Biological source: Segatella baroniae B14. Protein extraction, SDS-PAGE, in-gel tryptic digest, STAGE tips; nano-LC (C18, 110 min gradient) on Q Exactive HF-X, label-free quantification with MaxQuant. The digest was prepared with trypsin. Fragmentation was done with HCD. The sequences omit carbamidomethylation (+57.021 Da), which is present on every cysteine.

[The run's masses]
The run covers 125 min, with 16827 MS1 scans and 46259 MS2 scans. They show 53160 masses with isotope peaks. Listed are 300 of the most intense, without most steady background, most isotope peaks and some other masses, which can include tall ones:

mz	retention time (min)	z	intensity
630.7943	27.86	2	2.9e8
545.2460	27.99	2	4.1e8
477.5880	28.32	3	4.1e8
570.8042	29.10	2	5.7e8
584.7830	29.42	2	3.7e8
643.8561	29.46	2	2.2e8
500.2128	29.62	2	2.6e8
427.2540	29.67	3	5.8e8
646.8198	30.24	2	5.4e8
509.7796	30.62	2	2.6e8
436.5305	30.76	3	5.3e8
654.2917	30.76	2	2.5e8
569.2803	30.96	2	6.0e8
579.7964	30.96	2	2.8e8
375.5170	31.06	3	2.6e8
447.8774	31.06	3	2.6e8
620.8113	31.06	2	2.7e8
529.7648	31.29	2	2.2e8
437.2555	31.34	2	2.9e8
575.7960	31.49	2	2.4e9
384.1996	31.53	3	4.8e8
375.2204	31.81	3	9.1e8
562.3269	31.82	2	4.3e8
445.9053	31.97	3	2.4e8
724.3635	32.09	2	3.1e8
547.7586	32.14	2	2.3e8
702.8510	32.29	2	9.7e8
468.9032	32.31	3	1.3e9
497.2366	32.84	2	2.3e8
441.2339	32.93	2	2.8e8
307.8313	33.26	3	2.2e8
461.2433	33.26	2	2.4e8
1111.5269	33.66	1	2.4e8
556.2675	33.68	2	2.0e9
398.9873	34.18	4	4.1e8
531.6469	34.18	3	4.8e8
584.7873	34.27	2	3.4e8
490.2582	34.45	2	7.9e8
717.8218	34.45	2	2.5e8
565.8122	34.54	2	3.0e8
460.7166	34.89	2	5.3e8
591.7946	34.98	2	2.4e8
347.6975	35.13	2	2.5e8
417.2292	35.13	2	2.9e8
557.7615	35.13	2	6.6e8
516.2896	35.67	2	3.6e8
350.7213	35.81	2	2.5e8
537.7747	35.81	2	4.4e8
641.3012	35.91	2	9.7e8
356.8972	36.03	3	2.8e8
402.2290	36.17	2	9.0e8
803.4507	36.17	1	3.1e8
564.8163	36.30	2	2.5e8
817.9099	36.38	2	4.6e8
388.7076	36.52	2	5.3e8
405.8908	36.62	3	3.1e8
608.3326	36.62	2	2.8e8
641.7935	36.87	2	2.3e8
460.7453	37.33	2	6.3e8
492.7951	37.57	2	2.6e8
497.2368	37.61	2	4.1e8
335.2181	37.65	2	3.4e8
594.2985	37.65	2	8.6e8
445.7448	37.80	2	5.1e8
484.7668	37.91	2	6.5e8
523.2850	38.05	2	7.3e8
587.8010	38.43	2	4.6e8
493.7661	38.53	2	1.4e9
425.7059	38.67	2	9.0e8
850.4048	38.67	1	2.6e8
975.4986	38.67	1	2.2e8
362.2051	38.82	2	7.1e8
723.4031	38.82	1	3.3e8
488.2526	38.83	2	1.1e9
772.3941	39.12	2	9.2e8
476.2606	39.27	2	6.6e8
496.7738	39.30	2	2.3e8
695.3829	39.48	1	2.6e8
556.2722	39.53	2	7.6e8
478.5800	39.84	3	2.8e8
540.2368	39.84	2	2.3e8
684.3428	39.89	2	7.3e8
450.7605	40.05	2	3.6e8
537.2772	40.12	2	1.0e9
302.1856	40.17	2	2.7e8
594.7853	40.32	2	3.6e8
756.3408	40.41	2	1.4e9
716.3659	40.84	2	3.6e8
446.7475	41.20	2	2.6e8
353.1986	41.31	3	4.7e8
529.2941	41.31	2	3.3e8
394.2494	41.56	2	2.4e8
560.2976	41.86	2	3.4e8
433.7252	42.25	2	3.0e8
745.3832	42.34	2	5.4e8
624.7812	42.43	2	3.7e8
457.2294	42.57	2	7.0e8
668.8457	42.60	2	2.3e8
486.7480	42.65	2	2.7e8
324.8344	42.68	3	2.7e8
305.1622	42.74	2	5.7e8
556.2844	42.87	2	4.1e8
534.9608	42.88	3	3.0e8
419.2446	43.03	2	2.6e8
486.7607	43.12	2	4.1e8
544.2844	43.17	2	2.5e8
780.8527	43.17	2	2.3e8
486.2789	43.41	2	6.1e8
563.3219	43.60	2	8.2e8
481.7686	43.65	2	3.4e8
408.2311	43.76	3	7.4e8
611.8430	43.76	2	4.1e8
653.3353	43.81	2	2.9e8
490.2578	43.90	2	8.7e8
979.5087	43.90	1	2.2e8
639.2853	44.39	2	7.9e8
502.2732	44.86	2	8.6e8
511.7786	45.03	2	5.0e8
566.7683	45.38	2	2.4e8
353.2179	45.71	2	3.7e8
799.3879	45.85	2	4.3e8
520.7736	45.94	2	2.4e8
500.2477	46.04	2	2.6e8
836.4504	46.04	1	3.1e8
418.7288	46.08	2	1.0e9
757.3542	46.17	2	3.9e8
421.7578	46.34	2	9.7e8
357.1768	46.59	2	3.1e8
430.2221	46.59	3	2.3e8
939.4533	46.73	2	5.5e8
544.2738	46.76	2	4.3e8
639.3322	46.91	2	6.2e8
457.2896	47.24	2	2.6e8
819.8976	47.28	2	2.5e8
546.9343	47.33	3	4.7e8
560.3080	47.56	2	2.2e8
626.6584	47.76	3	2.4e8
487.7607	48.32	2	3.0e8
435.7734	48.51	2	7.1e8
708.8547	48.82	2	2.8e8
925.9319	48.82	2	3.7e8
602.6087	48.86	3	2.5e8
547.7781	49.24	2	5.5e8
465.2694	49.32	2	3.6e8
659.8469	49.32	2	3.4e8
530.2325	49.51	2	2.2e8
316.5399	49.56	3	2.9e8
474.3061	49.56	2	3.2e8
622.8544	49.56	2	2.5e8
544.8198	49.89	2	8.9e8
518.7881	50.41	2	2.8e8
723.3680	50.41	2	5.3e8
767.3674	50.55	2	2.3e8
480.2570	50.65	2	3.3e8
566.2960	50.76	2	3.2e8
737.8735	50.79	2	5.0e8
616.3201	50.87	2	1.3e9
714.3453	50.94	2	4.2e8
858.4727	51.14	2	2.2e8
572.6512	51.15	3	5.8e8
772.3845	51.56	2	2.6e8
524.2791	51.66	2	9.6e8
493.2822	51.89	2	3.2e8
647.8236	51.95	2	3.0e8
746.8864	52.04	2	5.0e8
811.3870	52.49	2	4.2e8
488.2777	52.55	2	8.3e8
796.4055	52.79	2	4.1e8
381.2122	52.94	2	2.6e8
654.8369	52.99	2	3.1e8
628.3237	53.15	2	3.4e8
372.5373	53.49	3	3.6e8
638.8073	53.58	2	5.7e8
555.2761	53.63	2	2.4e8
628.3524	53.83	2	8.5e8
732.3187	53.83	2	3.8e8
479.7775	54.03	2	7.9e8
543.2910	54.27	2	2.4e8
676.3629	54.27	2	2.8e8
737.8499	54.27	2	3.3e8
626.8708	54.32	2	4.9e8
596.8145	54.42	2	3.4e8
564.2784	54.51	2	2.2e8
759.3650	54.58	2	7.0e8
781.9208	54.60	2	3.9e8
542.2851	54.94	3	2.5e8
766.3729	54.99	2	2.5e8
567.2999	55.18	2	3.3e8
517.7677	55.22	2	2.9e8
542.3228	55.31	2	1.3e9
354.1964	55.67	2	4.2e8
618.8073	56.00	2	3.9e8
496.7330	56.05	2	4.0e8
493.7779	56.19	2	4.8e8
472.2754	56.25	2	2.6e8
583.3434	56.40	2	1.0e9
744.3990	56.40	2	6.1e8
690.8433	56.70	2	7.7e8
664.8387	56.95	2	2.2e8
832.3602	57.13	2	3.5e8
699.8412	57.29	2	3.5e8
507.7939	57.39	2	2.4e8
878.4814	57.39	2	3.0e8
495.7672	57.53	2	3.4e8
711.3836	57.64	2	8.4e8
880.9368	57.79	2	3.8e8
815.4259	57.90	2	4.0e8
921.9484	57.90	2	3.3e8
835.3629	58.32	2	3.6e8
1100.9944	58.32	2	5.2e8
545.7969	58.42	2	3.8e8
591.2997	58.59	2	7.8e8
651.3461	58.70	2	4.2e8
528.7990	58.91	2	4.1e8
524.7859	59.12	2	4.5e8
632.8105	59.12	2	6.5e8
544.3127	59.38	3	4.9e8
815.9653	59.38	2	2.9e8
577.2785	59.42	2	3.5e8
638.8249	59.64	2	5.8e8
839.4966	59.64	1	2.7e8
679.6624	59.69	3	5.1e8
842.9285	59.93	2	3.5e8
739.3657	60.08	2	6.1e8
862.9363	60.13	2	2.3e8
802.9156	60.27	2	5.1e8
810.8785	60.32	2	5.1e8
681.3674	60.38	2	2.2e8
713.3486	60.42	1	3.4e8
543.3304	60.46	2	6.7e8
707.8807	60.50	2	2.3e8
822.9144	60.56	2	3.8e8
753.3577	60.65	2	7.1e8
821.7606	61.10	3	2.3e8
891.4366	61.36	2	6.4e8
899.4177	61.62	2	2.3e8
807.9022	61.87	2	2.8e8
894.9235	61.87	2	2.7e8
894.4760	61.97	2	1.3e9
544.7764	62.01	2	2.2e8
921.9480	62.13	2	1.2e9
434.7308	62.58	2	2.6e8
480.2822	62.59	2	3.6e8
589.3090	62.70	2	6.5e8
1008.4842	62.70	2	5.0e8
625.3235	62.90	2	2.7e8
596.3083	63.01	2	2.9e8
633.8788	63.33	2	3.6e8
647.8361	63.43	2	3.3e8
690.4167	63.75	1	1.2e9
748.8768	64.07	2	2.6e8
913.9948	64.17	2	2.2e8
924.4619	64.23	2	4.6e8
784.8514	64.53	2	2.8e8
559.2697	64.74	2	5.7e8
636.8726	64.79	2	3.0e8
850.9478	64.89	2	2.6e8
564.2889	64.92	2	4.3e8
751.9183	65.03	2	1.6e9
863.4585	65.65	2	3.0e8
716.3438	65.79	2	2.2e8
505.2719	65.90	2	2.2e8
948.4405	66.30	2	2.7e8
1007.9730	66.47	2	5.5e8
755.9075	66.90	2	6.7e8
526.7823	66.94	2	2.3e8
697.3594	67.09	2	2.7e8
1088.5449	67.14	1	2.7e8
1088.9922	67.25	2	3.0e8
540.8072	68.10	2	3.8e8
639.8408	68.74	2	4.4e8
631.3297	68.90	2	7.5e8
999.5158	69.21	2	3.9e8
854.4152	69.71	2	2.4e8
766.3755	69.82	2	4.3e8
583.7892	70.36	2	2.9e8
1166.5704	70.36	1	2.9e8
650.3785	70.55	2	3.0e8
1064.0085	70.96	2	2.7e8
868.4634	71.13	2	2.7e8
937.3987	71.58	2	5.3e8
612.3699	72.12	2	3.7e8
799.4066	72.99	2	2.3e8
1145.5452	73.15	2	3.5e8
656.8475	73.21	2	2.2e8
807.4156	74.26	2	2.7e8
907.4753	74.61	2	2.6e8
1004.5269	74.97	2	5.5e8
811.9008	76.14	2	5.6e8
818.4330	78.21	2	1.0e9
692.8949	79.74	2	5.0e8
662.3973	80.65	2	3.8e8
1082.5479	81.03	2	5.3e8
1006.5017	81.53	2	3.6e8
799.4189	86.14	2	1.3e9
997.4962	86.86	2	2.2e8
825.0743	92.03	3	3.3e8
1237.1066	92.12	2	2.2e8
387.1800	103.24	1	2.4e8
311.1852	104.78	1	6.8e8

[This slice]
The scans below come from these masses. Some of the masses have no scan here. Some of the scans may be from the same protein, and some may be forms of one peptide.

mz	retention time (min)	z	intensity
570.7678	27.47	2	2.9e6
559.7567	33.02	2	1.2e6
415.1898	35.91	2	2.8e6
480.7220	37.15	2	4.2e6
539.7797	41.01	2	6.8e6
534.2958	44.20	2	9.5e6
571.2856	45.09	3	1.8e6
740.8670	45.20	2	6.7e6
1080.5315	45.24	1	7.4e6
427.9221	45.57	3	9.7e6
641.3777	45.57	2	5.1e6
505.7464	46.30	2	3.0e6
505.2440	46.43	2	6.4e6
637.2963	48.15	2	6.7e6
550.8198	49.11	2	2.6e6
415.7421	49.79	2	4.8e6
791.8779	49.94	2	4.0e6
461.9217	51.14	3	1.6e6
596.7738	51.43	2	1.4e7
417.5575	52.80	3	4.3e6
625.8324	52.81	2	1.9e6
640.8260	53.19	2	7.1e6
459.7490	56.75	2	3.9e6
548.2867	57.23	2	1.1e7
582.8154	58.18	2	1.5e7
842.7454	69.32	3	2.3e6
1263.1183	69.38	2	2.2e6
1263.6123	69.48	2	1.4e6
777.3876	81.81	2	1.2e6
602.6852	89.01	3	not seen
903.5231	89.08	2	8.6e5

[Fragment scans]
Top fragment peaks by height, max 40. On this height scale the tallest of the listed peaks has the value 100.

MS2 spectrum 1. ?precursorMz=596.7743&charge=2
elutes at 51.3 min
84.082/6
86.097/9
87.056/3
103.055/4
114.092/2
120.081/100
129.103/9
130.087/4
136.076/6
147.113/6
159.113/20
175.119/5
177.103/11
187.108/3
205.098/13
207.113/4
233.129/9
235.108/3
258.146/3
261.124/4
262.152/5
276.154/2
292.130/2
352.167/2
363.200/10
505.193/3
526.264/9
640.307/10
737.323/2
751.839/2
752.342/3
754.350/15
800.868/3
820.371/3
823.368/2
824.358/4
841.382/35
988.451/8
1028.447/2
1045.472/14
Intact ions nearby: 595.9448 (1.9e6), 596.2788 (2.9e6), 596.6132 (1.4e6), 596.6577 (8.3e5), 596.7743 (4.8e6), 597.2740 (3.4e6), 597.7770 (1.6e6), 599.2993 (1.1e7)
ID: FGFSNNYTSR, very strong
Marked peaks:
175.119  y1
262.152  y2
363.200  y3
526.264  y4
640.307  y5
754.350  y6
841.382  y7
988.451  y8
1045.472  y9
205.098  b2
352.167  b3
737.323  y6-NH3
823.368  y7-H2O
824.358  y7-NH3
1028.447  y9-NH3
177.103  a2
207.113  internal FS-CO
235.108  internal FS
292.130  internal GFS
87.056  immonium N
120.081  immonium F
136.076  immonium Y

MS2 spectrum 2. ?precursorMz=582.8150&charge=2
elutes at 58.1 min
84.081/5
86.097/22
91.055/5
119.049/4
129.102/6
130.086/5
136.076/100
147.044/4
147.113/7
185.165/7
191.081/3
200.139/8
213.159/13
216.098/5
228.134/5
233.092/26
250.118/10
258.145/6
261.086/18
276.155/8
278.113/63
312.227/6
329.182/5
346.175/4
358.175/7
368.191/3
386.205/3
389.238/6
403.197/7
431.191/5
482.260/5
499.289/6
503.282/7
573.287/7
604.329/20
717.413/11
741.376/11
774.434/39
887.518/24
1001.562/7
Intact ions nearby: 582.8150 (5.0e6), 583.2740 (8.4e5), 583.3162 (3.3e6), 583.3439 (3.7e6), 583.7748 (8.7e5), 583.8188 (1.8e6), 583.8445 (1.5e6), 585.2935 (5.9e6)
ID: YNLGLTNIEK, very strong
Marked peaks:
147.113  y1
276.155  y2
389.238  y3
503.282  y4
604.329  y5
717.413  y6
774.434  y7
887.518  y8
1001.562  y9
278.113  b2
129.102  y1-H2O
130.086  y1-NH3
258.145  y2-H2O
261.086  b2-NH3
431.191  b4-NH3
250.118  a2
200.139  internal NL-CO
216.098  internal TN
228.134  internal NL
329.182  internal LTN
386.205  internal GLTN
84.081  immonium K-NH3
86.097  immonium L/I
136.076  immonium Y

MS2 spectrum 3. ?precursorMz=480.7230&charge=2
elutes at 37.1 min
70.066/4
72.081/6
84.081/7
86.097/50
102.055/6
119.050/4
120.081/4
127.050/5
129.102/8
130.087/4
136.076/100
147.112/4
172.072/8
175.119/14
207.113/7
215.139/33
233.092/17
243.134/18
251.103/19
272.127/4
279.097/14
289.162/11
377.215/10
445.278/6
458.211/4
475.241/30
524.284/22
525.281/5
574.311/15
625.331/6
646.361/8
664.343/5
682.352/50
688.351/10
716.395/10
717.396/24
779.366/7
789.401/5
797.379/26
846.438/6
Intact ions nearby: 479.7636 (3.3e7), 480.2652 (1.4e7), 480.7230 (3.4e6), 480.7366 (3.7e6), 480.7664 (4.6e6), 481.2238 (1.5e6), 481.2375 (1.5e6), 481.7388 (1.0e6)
ID: YDGTFTTR, very strong
Marked peaks:
175.119  y1
377.215  y3
524.284  y4
625.331  y5
682.352  y6
797.379  y7
279.097  b2
664.343  y6-H2O
779.366  y7-H2O
251.103  a2
120.081  immonium F
136.076  immonium Y
Probable second peptide in the scan: GNTNVWNR, charge 2, m/z 480.74; its peaks: b2 172.072, y2 289.162, y3 475.241, y4 574.311, y5 688.351, y6 789.401

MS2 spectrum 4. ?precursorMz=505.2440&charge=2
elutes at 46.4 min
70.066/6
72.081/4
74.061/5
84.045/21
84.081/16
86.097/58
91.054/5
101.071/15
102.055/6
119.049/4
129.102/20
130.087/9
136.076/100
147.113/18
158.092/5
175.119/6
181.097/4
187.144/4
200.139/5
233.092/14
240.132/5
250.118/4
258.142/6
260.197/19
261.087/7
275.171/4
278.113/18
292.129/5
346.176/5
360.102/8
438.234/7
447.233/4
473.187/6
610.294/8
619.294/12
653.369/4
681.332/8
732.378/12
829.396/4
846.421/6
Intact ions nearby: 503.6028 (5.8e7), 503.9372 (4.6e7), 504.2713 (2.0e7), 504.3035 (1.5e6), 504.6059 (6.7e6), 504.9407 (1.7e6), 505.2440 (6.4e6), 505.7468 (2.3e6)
ID: YNIDEDIK, very strong
Marked peaks:
147.113  y1
260.197  y2
619.294  y5
732.378  y6
846.421  y7
278.113  b2
129.102  y1-H2O
130.087  y1-NH3
829.396  y7-NH3
261.087  b2-NH3
250.118  a2
360.102  internal DED
473.187  internal IDED
84.045  immonium E-H2O
84.081  immonium K-NH3
86.097  immonium L/I
102.055  immonium E
136.076  immonium Y

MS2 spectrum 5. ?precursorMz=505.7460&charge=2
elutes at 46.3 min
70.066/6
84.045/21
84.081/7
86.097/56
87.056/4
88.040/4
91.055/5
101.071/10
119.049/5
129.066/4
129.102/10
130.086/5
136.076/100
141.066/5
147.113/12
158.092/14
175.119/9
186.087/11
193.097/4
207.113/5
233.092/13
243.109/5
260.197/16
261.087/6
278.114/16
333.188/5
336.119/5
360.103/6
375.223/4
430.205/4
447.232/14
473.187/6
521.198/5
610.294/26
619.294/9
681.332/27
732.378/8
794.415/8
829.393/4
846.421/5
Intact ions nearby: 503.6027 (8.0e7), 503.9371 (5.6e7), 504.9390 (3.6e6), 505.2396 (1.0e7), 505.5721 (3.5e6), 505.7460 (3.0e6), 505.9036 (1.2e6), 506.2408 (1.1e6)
ID: YNIDEDIK at M+1, very strong
Marked peaks:
147.113  y1
260.197  y2
375.223  y3
619.294  y5
732.378  y6
846.421  y7
278.114  b2
129.102  y1-H2O
130.086  y1-NH3
829.393  y7-NH3
261.087  b2-NH3
360.103  internal DED
473.187  internal IDED
84.045  immonium E-H2O
84.081  immonium K-NH3
86.097  immonium L/I
87.056  immonium N
88.040  immonium D
136.076  immonium Y

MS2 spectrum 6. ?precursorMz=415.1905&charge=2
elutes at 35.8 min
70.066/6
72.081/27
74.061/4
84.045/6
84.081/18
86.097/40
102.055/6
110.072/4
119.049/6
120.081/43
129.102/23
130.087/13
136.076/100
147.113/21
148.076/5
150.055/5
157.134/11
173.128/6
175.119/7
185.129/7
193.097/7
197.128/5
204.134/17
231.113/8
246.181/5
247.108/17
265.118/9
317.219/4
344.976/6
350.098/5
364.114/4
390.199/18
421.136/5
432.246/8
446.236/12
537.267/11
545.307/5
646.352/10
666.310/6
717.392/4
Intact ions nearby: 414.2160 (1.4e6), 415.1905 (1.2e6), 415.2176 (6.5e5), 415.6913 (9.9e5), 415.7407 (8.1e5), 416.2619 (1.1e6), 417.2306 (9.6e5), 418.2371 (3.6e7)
ID: EYFGEGK, very strong
Marked peaks:
147.113  y1
204.134  y2
390.199  y4
537.267  y5
129.102  y1-H2O
130.087  y1-NH3
102.055  a1
265.118  a2
84.045  immonium E-H2O
84.081  immonium K-NH3
120.081  immonium F
136.076  immonium Y

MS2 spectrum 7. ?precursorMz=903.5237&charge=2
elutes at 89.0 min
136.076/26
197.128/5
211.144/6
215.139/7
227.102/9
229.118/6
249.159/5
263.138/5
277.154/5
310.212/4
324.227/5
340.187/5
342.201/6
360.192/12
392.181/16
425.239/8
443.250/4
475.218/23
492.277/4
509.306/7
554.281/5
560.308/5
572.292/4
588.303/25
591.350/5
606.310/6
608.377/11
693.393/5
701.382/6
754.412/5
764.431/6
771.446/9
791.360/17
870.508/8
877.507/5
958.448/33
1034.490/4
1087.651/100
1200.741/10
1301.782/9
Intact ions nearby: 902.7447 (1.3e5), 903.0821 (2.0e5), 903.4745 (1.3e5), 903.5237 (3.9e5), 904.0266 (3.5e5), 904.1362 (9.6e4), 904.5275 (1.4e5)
ID: LDYLTIPILANVYVAK, very strong
Marked peaks:
693.393  y6
764.431  y7
877.507  y8
1087.651  y10
1200.741  y11
1301.782  y12
229.118  b2
392.181  b3
606.310  b5
588.303  b5-H2O
701.382  b6-H2O
197.128  internal LT-H2O
211.144  internal IP
215.139  internal LT
249.159  internal YL-CO
263.138  internal VY
277.154  internal YL
324.227  internal IPI
509.306  internal PILAN
608.377  internal PILANV
136.076  immonium Y

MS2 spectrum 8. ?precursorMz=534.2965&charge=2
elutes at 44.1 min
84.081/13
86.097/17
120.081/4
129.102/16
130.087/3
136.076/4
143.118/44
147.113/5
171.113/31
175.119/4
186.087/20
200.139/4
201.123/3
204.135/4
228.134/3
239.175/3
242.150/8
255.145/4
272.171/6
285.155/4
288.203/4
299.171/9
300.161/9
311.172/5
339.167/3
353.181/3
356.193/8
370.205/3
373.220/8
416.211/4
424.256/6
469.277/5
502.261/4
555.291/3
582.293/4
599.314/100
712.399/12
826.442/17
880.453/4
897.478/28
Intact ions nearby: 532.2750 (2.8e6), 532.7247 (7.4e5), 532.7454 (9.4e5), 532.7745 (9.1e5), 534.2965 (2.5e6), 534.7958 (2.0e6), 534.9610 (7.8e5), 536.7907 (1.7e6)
ID: AVANLPETPR, very strong
Marked peaks:
175.119  y1
272.171  y2
373.220  y3
502.261  y4
599.314  y5
300.161  y5 2+
712.399  y6
826.442  y7
897.478  y8
171.113  b2
242.150  b3
356.193  b4
469.277  b5
255.145  y2-NH3
582.293  y5-NH3
880.453  y8-NH3
339.167  b4-NH3
143.118  a2
186.087  internal AN
200.139  internal NL-CO
228.134  internal NL
285.155  internal VAN
299.171  internal ANL
86.097  immonium L/I

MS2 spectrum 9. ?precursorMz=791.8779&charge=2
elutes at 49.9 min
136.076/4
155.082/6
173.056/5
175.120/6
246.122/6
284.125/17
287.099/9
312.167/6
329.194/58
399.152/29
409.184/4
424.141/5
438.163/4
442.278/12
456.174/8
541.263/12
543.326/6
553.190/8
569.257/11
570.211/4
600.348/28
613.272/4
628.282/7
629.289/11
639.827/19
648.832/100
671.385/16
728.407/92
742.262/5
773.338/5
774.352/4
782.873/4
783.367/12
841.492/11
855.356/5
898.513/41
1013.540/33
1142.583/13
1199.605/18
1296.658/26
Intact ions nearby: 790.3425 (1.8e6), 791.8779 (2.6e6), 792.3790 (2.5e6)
ID: DGNPGEDGIGAGTLPGR, very strong
Marked peaks:
175.120  y1
329.194  y3
442.278  y4
543.326  y5
600.348  y6
671.385  y7
728.407  y8
841.492  y9
898.513  y10
1013.540  y11
1142.583  y12
1199.605  y13
1296.658  y14
648.832  y14 2+
173.056  b2
287.099  b3
742.262  b8
855.356  b9
312.167  y3-NH3
639.827  y14-H2O 2+
553.190  b6-NH3
782.873  parent-H2O 2+
783.367  parent-NH3 2+
155.082  internal PG
284.125  internal PGE
399.152  internal PGED
456.174  internal PGEDG
569.257  internal PGEDGI

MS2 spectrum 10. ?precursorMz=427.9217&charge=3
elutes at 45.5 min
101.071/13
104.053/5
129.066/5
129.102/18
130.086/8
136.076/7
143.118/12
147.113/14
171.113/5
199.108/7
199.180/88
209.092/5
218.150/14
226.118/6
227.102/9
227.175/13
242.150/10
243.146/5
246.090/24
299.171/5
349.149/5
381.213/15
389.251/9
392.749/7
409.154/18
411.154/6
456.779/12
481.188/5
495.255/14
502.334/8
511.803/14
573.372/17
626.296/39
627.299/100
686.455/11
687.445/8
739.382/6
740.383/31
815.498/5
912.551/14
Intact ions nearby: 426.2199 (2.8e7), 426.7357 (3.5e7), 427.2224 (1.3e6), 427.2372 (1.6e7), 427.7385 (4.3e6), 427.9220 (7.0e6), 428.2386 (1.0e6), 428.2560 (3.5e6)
ID: AGIQPEIAINKK, very strong
Marked peaks:
147.113  y1
389.251  y3
502.334  y4
573.372  y5
686.455  y6
815.498  y7
912.551  y8
456.779  y8 2+
129.066  b2
242.150  b3
129.102  y1-H2O
130.086  y1-NH3
511.803  y9-H2O 2+
101.071  a2
299.171  internal GIQ
Probable second peptide in the scan: LIMNYAK, charge 2, m/z 426.74; its peaks: y2 218.150, b2 227.175, y3 381.213, y4 495.255, y5 626.296, y6 739.382

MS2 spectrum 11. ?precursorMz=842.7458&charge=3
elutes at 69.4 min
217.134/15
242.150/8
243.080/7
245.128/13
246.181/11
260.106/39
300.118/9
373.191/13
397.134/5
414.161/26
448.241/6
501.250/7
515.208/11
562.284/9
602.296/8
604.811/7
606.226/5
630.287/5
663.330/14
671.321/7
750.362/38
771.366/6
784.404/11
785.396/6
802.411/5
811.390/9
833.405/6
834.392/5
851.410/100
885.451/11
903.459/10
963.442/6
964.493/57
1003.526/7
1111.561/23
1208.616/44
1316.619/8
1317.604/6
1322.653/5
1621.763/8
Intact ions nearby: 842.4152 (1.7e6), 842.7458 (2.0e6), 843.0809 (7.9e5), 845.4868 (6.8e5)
ID: MQIQTSITPSDNPFITSTNSDVK at M+2, very strong
Marked peaks:
246.181  y2
448.241  y4
562.284  y5
663.330  y6
750.362  y7
851.410  y8
964.493  y9
1111.561  y10
1208.616  y11
604.811  y11 2+
1322.653  y12
1621.763  y15
811.390  y15 2+
260.106  b2
373.191  b3
501.250  b4
602.296  b5
802.411  b7
903.459  b8
1316.619  b12
833.405  y8-H2O
243.080  b2-NH3
671.321  b6-H2O
784.404  b7-H2O
885.451  b8-H2O
217.134  internal PF-CO
242.150  internal QI
245.128  internal PF
300.118  internal PSD
414.161  internal PSDN

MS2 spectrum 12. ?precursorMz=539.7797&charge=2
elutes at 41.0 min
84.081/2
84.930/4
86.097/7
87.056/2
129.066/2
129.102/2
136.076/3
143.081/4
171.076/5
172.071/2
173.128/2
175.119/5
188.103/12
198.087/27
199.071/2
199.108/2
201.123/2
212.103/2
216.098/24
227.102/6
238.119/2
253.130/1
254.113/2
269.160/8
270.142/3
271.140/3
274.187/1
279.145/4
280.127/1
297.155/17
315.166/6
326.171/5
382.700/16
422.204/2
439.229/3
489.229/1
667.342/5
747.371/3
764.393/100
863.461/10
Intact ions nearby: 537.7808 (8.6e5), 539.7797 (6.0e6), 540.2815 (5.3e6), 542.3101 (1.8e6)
ID: NTVPEVYTR, very strong
Marked peaks:
175.119  y1
439.229  y3
667.342  y5
764.393  y6
382.700  y6 2+
863.461  y7
216.098  b2
315.166  b3
422.204  y3-NH3
747.371  y6-NH3
198.087  b2-H2O
199.071  b2-NH3
297.155  b3-H2O
87.056  a1
188.103  a2
173.128  internal TV-CO
199.108  internal PE-CO
201.123  internal TV
227.102  internal PE
326.171  internal VPE
136.076  immonium Y

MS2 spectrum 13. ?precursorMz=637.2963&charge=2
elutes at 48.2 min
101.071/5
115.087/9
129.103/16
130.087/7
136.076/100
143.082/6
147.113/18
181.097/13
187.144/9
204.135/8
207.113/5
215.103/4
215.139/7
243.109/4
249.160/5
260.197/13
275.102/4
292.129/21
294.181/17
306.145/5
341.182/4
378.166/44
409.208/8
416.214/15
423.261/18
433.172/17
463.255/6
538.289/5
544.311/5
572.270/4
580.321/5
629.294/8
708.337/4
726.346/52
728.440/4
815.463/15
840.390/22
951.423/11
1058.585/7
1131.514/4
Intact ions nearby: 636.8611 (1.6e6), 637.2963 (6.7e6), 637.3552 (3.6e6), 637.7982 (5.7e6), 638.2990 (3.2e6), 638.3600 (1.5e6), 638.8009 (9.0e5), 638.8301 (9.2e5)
ID: AAYQNPGYDFK, very strong
Marked peaks:
147.113  y1
294.181  y2
409.208  y3
572.270  y4
629.294  y5
726.346  y6
840.390  y7
1131.514  y9
143.082  b2
306.145  b3
129.103  y1-H2O
130.087  y1-NH3
708.337  y6-H2O
951.423  y8-NH3
115.087  a2
243.109  internal QN
292.129  internal YQ
433.172  internal PGYD
101.071  immonium Q
136.076  immonium Y

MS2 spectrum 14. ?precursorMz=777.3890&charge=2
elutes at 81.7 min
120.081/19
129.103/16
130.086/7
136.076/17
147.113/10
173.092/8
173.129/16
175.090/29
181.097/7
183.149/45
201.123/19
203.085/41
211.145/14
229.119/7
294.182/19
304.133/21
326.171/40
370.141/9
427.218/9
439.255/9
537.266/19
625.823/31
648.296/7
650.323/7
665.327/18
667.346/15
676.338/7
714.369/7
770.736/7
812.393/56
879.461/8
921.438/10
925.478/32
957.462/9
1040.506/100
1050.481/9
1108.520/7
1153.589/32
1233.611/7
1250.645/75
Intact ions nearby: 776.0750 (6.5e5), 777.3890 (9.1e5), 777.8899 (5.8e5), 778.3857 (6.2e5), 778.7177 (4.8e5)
ID: MATPIDIFQNEFK, very strong
Marked peaks:
147.113  y1
294.182  y2
537.266  y4
665.327  y5
812.393  y6
925.478  y7
1040.506  y8
1153.589  y9
1250.645  y10
625.823  y10 2+
203.085  b2
304.133  b3
129.103  y1-H2O
130.086  y1-NH3
648.296  y5-NH3
1233.611  y10-NH3
667.346  y11-H2O 2+
175.090  a2
173.092  internal AT
183.149  internal PI-CO
201.123  internal ID-CO
211.145  internal PI
229.119  internal ID
326.171  internal PID
427.218  internal TPID
439.255  internal PIDI
120.081  immonium F

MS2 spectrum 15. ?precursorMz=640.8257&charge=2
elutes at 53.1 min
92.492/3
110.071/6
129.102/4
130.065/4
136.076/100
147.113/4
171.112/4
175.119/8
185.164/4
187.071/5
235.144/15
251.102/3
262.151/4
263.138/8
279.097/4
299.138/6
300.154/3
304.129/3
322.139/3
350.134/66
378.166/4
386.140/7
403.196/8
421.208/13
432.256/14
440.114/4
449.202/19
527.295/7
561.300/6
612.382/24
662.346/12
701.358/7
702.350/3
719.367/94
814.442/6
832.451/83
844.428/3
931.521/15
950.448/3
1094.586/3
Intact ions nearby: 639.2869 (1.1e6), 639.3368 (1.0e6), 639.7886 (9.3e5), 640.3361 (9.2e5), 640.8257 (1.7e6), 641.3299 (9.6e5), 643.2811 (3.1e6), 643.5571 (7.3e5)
ID: ADYVIGTEGISR, very strong
Marked peaks:
175.119  y1
262.151  y2
432.256  y4
561.300  y5
662.346  y6
719.367  y7
832.451  y8
931.521  y9
1094.586  y10
187.071  b2
350.134  b3
449.202  b4
701.358  y7-H2O
814.442  y8-H2O
702.350  b7-H2O
322.139  a3
421.208  a4
171.112  internal IG
235.144  internal YV-CO
251.102  internal DY-CO
263.138  internal YV
279.097  internal DY
300.154  internal EGI
378.166  internal DYV
136.076  immonium Y

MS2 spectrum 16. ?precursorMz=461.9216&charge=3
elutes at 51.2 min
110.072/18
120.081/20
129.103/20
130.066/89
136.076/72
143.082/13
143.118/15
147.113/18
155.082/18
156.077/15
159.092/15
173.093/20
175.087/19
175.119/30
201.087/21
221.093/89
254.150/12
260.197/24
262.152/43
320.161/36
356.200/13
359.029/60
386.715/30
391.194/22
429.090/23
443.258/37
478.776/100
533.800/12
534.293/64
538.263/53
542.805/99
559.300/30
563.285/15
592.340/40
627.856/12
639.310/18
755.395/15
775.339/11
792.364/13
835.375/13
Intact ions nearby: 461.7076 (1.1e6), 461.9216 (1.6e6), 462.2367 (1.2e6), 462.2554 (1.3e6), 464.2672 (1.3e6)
ID: EAVQALGRPWTR, very strong
Marked peaks:
175.119  y1
559.300  y4
386.715  y6 2+
443.258  y7 2+
478.776  y8 2+
542.805  y9 2+
592.340  y10 2+
627.856  y11 2+
201.087  b2
755.395  y6-NH3
533.800  y9-H2O 2+
534.293  y9-NH3 2+
173.093  a2
159.092  immonium W

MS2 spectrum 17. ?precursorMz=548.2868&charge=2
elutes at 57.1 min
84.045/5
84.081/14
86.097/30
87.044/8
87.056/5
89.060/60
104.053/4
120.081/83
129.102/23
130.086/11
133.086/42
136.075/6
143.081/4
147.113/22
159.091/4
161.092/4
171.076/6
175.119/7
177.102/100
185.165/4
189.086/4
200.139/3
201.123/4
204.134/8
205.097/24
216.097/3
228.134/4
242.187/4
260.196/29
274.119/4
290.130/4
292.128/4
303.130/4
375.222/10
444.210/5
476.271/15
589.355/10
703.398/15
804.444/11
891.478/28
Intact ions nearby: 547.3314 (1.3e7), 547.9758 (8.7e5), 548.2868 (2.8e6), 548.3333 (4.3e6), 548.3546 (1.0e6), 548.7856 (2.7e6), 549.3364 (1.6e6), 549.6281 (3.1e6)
ID: GFSTNLTDLK, very strong
Marked peaks:
147.113  y1
260.196  y2
375.222  y3
476.271  y4
589.355  y5
703.398  y6
804.444  y7
891.478  y8
205.097  b2
292.128  b3
129.102  y1-H2O
130.086  y1-NH3
242.187  y2-H2O
274.119  b3-H2O
177.102  a2
161.092  internal ST-CO
171.076  internal ST-H2O
189.086  internal ST
200.139  internal NL-CO
216.097  internal TN
228.134  internal NL
303.130  internal STN
444.210  internal NLTD
84.081  immonium K-NH3
86.097  immonium L/I
87.056  immonium N
120.081  immonium F

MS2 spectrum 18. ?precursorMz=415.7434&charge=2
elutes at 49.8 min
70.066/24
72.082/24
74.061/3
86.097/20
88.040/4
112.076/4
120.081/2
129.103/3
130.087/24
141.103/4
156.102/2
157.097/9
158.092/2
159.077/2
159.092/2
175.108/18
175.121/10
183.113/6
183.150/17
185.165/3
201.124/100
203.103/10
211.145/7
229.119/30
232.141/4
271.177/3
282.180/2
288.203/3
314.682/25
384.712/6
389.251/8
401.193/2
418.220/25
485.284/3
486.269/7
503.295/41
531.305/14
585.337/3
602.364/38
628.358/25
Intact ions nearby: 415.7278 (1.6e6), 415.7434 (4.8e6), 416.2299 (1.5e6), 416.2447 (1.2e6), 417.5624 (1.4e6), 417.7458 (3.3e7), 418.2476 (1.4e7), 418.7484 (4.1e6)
ID: DLVNTLR, strong
Marked peaks:
175.121  y1
288.203  y2
389.251  y3
503.295  y4
602.364  y5
229.119  b2
158.092  y1-NH3
271.177  y2-NH3
485.284  y4-H2O
486.269  y4-NH3
585.337  y5-NH3
88.040  a1
201.124  a2
72.082  immonium V
74.061  immonium T
86.097  immonium L/I

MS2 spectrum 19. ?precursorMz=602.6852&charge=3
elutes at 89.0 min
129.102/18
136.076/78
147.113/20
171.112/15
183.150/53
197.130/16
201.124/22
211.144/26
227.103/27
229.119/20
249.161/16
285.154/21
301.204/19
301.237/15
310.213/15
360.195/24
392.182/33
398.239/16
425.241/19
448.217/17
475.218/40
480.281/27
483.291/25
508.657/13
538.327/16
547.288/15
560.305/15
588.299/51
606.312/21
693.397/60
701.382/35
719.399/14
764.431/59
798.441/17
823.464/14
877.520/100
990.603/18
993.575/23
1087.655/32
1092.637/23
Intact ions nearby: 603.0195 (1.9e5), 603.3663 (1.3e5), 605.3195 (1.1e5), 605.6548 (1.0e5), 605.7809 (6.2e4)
Same neutral mass as scan 7, at another charge and at about the same time. Recurring here: scan 7's b2, b3, b5, y6, y7, y8 and y10.
ID: LDYLTIPILANVYVAK, very strong
Marked peaks:
147.113  y1
480.281  y4
693.397  y6
764.431  y7
877.520  y8
990.603  y9
1087.655  y10
229.119  b2
392.182  b3
606.312  b5
719.399  b6
129.102  y1-H2O
588.299  b5-H2O
701.382  b6-H2O
798.441  b7-H2O
201.124  a2
171.112  internal VA
183.150  internal IP-CO
211.144  internal IP
285.154  internal ANV
398.239  internal LANV
448.217  internal ANVY
136.076  immonium Y

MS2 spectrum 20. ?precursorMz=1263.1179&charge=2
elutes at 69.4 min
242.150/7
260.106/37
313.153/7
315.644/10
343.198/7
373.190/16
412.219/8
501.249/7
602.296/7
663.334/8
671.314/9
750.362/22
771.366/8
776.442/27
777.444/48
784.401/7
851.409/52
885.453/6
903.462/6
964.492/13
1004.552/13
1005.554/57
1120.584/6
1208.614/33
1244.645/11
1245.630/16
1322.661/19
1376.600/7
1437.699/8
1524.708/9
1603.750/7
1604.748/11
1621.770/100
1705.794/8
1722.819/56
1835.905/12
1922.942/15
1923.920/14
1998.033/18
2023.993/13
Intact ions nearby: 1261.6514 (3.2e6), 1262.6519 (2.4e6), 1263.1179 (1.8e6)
ID: MQIQTSITPSDNPFITSTNSDVK at M+1, very strong
Marked peaks:
663.334  y6
750.362  y7
851.409  y8
964.492  y9
1208.614  y11
1322.661  y12
1524.708  y14
1621.770  y15
1722.819  y16
1835.905  y17
1922.942  y18
2023.993  y19
260.106  b2
373.190  b3
501.249  b4
602.296  b5
903.462  b8
343.198  y3-H2O
1603.750  y15-H2O
1604.748  y15-NH3
1705.794  y16-NH3
671.314  b6-H2O
784.401  b7-H2O
885.453  b8-H2O
242.150  internal QI

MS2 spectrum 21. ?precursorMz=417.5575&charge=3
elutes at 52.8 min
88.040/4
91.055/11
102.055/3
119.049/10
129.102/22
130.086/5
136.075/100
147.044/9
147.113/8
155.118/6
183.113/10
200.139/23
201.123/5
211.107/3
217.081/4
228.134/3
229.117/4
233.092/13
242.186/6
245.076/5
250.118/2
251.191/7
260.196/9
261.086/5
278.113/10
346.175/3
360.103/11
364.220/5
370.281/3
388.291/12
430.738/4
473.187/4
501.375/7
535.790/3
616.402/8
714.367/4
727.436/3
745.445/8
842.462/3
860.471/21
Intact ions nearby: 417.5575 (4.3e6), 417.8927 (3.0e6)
Against scan 4, this peptide measures about 241.18 Da heavier. Recurring here: scan 4's b2, y1 and y2. Shifted by that mass: scan 4's y5 to 860.471 (y7 here).
ID: YNIDEDIKLK, very strong
Marked peaks:
147.113  y1
260.196  y2
388.291  y3
501.375  y4
251.191  y4 2+
616.402  y5
745.445  y6
860.471  y7
430.738  y7 2+
278.113  b2
129.102  y1-H2O
130.086  y1-NH3
242.186  y2-H2O
370.281  y3-H2O
727.436  y6-H2O
364.220  y6-H2O 2+
842.462  y7-H2O
535.790  y9-NH3 2+
261.086  b2-NH3
250.118  a2
200.139  internal NI-CO
201.123  internal ID-CO
217.081  internal DE-CO
228.134  internal NI
229.117  internal ID
245.076  internal DE
360.103  internal DED
473.187  internal IDED
88.040  immonium D
102.055  immonium E
136.075  immonium Y

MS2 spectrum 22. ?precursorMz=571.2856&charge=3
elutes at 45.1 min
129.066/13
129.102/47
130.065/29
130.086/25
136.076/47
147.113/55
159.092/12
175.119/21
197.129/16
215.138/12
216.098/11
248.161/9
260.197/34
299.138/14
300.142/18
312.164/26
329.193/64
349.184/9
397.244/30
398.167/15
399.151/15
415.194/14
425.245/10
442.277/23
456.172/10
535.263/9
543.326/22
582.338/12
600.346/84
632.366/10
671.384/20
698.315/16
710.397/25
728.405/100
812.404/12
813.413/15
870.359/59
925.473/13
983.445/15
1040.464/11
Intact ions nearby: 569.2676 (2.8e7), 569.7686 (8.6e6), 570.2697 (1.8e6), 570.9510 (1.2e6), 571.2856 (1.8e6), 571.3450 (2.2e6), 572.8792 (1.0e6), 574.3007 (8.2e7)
ID: KDGNPGEDGIGAGTLPGR at M+1, very strong
Marked peaks:
175.119  y1
329.193  y3
442.277  y4
543.326  y5
600.346  y6
671.384  y7
728.405  y8
415.194  b4
698.315  b7
870.359  b9
983.445  b10
1040.464  b11
312.164  y3-NH3
582.338  y6-H2O
710.397  y8-H2O
398.167  b4-NH3
129.066  internal GA
197.129  internal TL-H2O
215.138  internal TL
399.151  internal PGED
456.172  internal PGEDG

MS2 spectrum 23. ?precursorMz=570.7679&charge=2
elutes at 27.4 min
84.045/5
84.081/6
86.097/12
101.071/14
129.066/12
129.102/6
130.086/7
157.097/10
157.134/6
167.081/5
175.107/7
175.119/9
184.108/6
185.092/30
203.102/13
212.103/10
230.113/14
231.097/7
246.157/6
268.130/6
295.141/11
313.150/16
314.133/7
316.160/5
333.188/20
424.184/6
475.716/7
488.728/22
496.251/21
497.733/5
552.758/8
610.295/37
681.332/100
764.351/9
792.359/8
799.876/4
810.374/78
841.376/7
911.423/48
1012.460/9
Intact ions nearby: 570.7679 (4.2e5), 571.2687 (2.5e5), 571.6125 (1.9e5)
ID: GATTEANYSAR, very strong
Marked peaks:
175.119  y1
246.157  y2
333.188  y3
496.251  y4
610.295  y5
681.332  y6
810.374  y7
911.423  y8
129.066  b2
230.113  b3
316.160  y3-NH3
792.359  y7-H2O
497.733  y9-H2O 2+
212.103  b3-H2O
313.150  b4-H2O
101.071  a2
175.107  internal TT-CO
185.092  internal TT-H2O
203.102  internal TT
231.097  internal TE
84.045  immonium E-H2O

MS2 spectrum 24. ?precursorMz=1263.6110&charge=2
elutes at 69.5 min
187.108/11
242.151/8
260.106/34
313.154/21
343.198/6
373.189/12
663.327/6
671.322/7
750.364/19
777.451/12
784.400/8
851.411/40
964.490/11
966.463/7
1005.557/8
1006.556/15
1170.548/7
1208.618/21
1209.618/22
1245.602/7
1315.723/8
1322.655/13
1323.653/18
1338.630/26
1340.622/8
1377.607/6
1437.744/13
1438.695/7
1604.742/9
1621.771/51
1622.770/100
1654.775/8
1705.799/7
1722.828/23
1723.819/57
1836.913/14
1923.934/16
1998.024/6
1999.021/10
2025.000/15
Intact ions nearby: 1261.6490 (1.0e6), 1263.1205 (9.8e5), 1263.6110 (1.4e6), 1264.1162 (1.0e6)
ID: MQIQTSITPSDN(+0.98)PFITSTNSDVK at M+1, moderate / MQIQTSITPSDNPFITSTNSDVK at M+2, very weak
Marked peaks for the leading candidate:
663.327  y6
750.364  y7
851.411  y8
964.490  y9
1208.618  y11
1323.653  y12
1438.695  y13
1622.770  y15
1723.819  y16
1836.913  y17
1923.934  y18
2025.000  y19
260.106  b2
373.189  b3
343.198  y3-H2O
1604.742  y15-H2O
1705.799  y16-H2O
671.322  b6-H2O
784.400  b7-H2O
242.151  internal QI
1209.618  y11 iso1

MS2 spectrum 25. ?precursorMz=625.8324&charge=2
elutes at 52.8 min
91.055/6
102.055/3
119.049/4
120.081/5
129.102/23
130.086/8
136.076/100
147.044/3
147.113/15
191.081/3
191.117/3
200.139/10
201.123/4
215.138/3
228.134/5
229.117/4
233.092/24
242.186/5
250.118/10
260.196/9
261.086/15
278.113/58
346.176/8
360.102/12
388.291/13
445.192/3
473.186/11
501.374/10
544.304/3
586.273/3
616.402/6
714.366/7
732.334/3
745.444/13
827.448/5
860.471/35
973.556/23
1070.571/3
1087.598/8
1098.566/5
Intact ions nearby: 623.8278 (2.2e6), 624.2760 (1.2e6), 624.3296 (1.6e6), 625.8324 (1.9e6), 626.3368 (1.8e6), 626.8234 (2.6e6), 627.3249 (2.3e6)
The same neutral mass as scan 21, in a different charge state and at about the same time. Shared peaks include scan 21's b2, y1, y2, y3, y4, y5, y6 and y7.
ID: YNIDEDIKLK, very strong
Marked peaks:
147.113  y1
260.196  y2
388.291  y3
501.374  y4
616.402  y5
745.444  y6
860.471  y7
973.556  y8
1087.598  y9
544.304  y9 2+
278.113  b2
129.102  y1-H2O
130.086  y1-NH3
242.186  y2-H2O
1070.571  y9-NH3
261.086  b2-NH3
250.118  a2
200.139  internal NI-CO
201.123  internal ID-CO
228.134  internal NI
229.117  internal ID
360.102  internal DED
473.186  internal IDED
102.055  immonium E
136.076  immonium Y

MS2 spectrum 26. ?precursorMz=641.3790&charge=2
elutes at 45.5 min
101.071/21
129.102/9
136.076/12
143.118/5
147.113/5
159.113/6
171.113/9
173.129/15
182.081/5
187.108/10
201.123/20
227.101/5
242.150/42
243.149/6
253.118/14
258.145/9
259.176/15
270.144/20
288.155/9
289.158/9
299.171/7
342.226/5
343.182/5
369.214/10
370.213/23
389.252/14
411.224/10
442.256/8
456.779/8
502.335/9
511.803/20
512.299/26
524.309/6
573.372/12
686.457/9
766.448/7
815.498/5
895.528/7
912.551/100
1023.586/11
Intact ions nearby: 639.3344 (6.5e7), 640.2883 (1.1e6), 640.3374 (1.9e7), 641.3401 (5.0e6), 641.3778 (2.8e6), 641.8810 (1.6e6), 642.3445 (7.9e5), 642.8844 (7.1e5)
The same neutral mass as scan 10, in a different charge state and at about the same time. The peaks in common include that scan's y1, y3, y4, y5, y6, y7, y8 and y8 2+.
ID: AGIQPEIAINKK, very strong
Marked peaks:
147.113  y1
389.252  y3
502.335  y4
573.372  y5
686.457  y6
815.498  y7
912.551  y8
456.779  y8 2+
242.150  b3
370.213  b4
129.102  y1-H2O
895.528  y8-NH3
1023.586  y9-NH3
511.803  y9-H2O 2+
512.299  y9-NH3 2+
101.071  a2
143.118  internal GI-CO
171.113  internal GI
227.101  internal PE
299.171  internal GIQ
411.224  internal PEIA
524.309  internal PEIAI

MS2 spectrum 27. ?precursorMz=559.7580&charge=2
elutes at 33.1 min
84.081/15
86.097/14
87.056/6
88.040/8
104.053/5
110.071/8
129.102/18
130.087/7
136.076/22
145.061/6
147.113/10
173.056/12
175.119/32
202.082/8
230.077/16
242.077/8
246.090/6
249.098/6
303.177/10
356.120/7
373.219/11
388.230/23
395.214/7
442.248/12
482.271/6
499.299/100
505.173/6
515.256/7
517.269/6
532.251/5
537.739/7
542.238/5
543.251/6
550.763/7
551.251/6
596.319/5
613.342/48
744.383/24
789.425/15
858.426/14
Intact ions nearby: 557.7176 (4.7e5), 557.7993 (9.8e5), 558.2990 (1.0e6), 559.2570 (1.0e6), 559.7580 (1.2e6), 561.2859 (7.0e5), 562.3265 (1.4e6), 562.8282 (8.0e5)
ID: DGSNMNPVQR at M+1, very strong
Marked peaks:
175.119  y1
303.177  y2
499.299  y4
613.342  y5
744.383  y6
858.426  y7
173.056  b2
505.173  b5
482.271  y4-NH3
596.319  y5-NH3
242.077  b3-H2O
356.120  b4-H2O
88.040  a1
145.061  a2
202.082  internal SN
246.090  internal NM
87.056  immonium N
104.053  immonium M

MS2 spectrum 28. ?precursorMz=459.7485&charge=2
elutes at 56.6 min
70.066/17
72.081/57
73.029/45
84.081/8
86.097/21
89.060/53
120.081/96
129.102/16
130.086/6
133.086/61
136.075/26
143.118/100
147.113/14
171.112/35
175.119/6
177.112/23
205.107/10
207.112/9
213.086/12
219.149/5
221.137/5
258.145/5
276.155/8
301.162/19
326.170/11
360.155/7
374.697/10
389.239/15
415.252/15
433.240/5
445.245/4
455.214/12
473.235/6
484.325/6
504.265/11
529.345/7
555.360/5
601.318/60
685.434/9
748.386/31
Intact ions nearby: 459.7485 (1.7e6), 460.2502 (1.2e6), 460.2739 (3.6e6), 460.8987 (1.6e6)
ID: AVFPDLEK, very strong
Marked peaks:
147.113  y1
276.155  y2
389.239  y3
504.265  y4
601.318  y5
301.162  y5 2+
748.386  y6
374.697  y6 2+
171.112  b2
129.102  y1-H2O
130.086  y1-NH3
258.145  y2-H2O
143.118  a2
213.086  internal PD
326.170  internal PDL
360.155  internal FPD
455.214  internal PDLE
473.235  internal FPDL
70.066  immonium P
72.081  immonium V
84.081  immonium K-NH3
86.097  immonium L/I
120.081  immonium F

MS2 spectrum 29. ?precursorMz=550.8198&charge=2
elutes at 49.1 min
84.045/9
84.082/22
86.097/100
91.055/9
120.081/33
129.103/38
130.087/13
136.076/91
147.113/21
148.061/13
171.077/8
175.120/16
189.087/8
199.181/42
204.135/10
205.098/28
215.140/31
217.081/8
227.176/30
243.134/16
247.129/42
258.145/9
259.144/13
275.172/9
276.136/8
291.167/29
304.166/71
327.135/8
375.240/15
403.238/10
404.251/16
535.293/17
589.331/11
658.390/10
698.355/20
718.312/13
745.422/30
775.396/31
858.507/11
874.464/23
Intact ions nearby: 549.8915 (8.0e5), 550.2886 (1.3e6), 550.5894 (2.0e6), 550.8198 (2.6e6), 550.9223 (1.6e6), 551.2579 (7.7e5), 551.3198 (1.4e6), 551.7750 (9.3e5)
ID: LLVGEGASNLK, strong
Marked peaks:
147.113  y1
589.331  y6
775.396  y8
874.464  y9
227.176  b2
129.103  y1-H2O
130.087  y1-NH3
258.145  y5-NH3 2+
199.181  a2
84.045  immonium E-H2O
84.082  immonium K-NH3
86.097  immonium L/I
Probable second peptide in the scan: SKADSNDAYYMISGK, charge 3, m/z 550.59; its peaks: y2 204.135, y3 291.167, y4 404.251, y5 535.293, y6 698.355

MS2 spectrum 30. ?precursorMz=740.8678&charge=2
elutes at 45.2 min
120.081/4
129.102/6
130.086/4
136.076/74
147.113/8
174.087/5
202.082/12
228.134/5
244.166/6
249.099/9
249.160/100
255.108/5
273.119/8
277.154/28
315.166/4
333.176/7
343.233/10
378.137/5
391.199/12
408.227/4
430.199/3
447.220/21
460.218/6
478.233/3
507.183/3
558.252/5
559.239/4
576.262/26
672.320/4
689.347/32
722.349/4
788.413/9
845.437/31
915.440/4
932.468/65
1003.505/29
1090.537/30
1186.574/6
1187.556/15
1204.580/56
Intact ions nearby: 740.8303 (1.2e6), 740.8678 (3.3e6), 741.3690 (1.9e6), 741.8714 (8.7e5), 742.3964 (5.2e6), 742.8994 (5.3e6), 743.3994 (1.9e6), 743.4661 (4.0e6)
ID: YINSASGVIENGEK, very strong
Marked peaks:
147.113  y1
333.176  y3
447.220  y4
576.262  y5
689.347  y6
788.413  y7
845.437  y8
932.468  y9
1003.505  y10
1090.537  y11
1204.580  y12
277.154  b2
391.199  b3
478.233  b4
129.102  y1-H2O
130.086  y1-NH3
315.166  y3-H2O
558.252  y5-H2O
559.239  y5-NH3
672.320  y6-NH3
915.440  y9-NH3
1186.574  y12-H2O
460.218  b4-H2O
249.160  a2
174.087  internal NS-CO
202.082  internal NS
228.134  internal IN
255.108  internal NSA-H2O
273.119  internal NSA
136.076  immonium Y

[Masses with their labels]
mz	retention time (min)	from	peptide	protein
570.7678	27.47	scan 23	GATTEANYSAR	RagB/SusD domain protein (D8DYL5)
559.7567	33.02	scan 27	DGSNMNPVQR at M+1	RagB/SusD domain protein (D8DYL5)
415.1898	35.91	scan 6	EYFGEGK	RagB/SusD domain protein (D8DYL5)
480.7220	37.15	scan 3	YDGTFTTR	RagB/SusD domain protein (D8DYL5)
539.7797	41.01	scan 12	NTVPEVYTR	RagB/SusD domain protein (D8DYL5)
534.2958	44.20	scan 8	AVANLPETPR	RagB/SusD domain protein (D8DYL5)
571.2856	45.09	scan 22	KDGNPGEDGIGAGTLPGR at M+1	RagB/SusD domain protein (D8DYL5)
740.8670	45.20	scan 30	YINSASGVIENGEK	RagB/SusD domain protein (D8DYL5)
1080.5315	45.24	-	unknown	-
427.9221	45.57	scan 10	AGIQPEIAINKK	Outer membrane protein beta-barrel domain-containing protein (D8DXU0)
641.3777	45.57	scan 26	AGIQPEIAINKK	Outer membrane protein beta-barrel domain-containing protein (D8DXU0)
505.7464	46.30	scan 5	YNIDEDIK at M+1	Outer membrane protein beta-barrel domain-containing protein (D8DXU0)
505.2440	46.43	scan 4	YNIDEDIK	Outer membrane protein beta-barrel domain-containing protein (D8DXU0)
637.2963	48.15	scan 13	AAYQNPGYDFK	RagB/SusD domain protein (D8DYL5)
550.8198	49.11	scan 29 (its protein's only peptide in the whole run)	LLVGEGASNLK	Chaperone protein DnaK (D8DX50) (rests on one peptide)
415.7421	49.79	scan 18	DLVNTLR	RagB/SusD domain protein (D8DYL5)
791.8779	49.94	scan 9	DGNPGEDGIGAGTLPGR	RagB/SusD domain protein (D8DYL5)
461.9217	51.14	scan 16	EAVQALGRPWTR	RagB/SusD domain protein (D8DYL5)
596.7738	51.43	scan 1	FGFSNNYTSR	Outer membrane protein beta-barrel domain-containing protein (D8DXU0)
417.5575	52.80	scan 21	YNIDEDIKLK	Outer membrane protein beta-barrel domain-containing protein (D8DXU0)
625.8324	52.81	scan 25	YNIDEDIKLK	Outer membrane protein beta-barrel domain-containing protein (D8DXU0)
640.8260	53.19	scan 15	ADYVIGTEGISR	RagB/SusD domain protein (D8DYL5)
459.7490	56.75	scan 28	AVFPDLEK	RagB/SusD domain protein (D8DYL5)
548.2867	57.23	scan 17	GFSTNLTDLK	Outer membrane protein beta-barrel domain-containing protein (D8DXU0)
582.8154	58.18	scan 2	YNLGLTNIEK	Outer membrane protein beta-barrel domain-containing protein (D8DXU0)
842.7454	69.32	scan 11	MQIQTSITPSDNPFITSTNSDVK at M+2	Outer membrane protein beta-barrel domain-containing protein (D8DXU0)
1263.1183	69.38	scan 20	MQIQTSITPSDNPFITSTNSDVK at M+1	Outer membrane protein beta-barrel domain-containing protein (D8DXU0)
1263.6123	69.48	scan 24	MQIQTSITPSDN(+0.98)PFITSTNSDVK at M+1 (uncertain)	Outer membrane protein beta-barrel domain-containing protein (D8DXU0)
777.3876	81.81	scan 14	MATPIDIFQNEFK	RagB/SusD domain protein (D8DYL5)
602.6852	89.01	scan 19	LDYLTIPILANVYVAK	Outer membrane protein beta-barrel domain-containing protein (D8DXU0)
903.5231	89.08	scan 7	LDYLTIPILANVYVAK	Outer membrane protein beta-barrel domain-containing protein (D8DXU0)

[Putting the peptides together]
- Scans 1, 2, 4, 5, 7, 10, 11, 17, 19, 20, 21, 24, 25 and 26: 8 peptides of Outer membrane protein beta-barrel domain-containing protein (PBR_0125, D8DXU0, Segatella baroniae). These scans cover residues 32-41, 122-131, 137-162, 168-202 and 228-237 of its 258 residues.
- Scans 3, 6, 8, 9, 12, 13, 14, 15, 16, 18, 22, 23, 27, 28 and 30: 15 peptides of RagB/SusD domain protein (PBR_2273, D8DYL5, Segatella baroniae). These scans cover residues 116-129, 180-206, 341-375, 383-390, 443-472, 522-539, 583-589 and 651-661 of its 661 residues.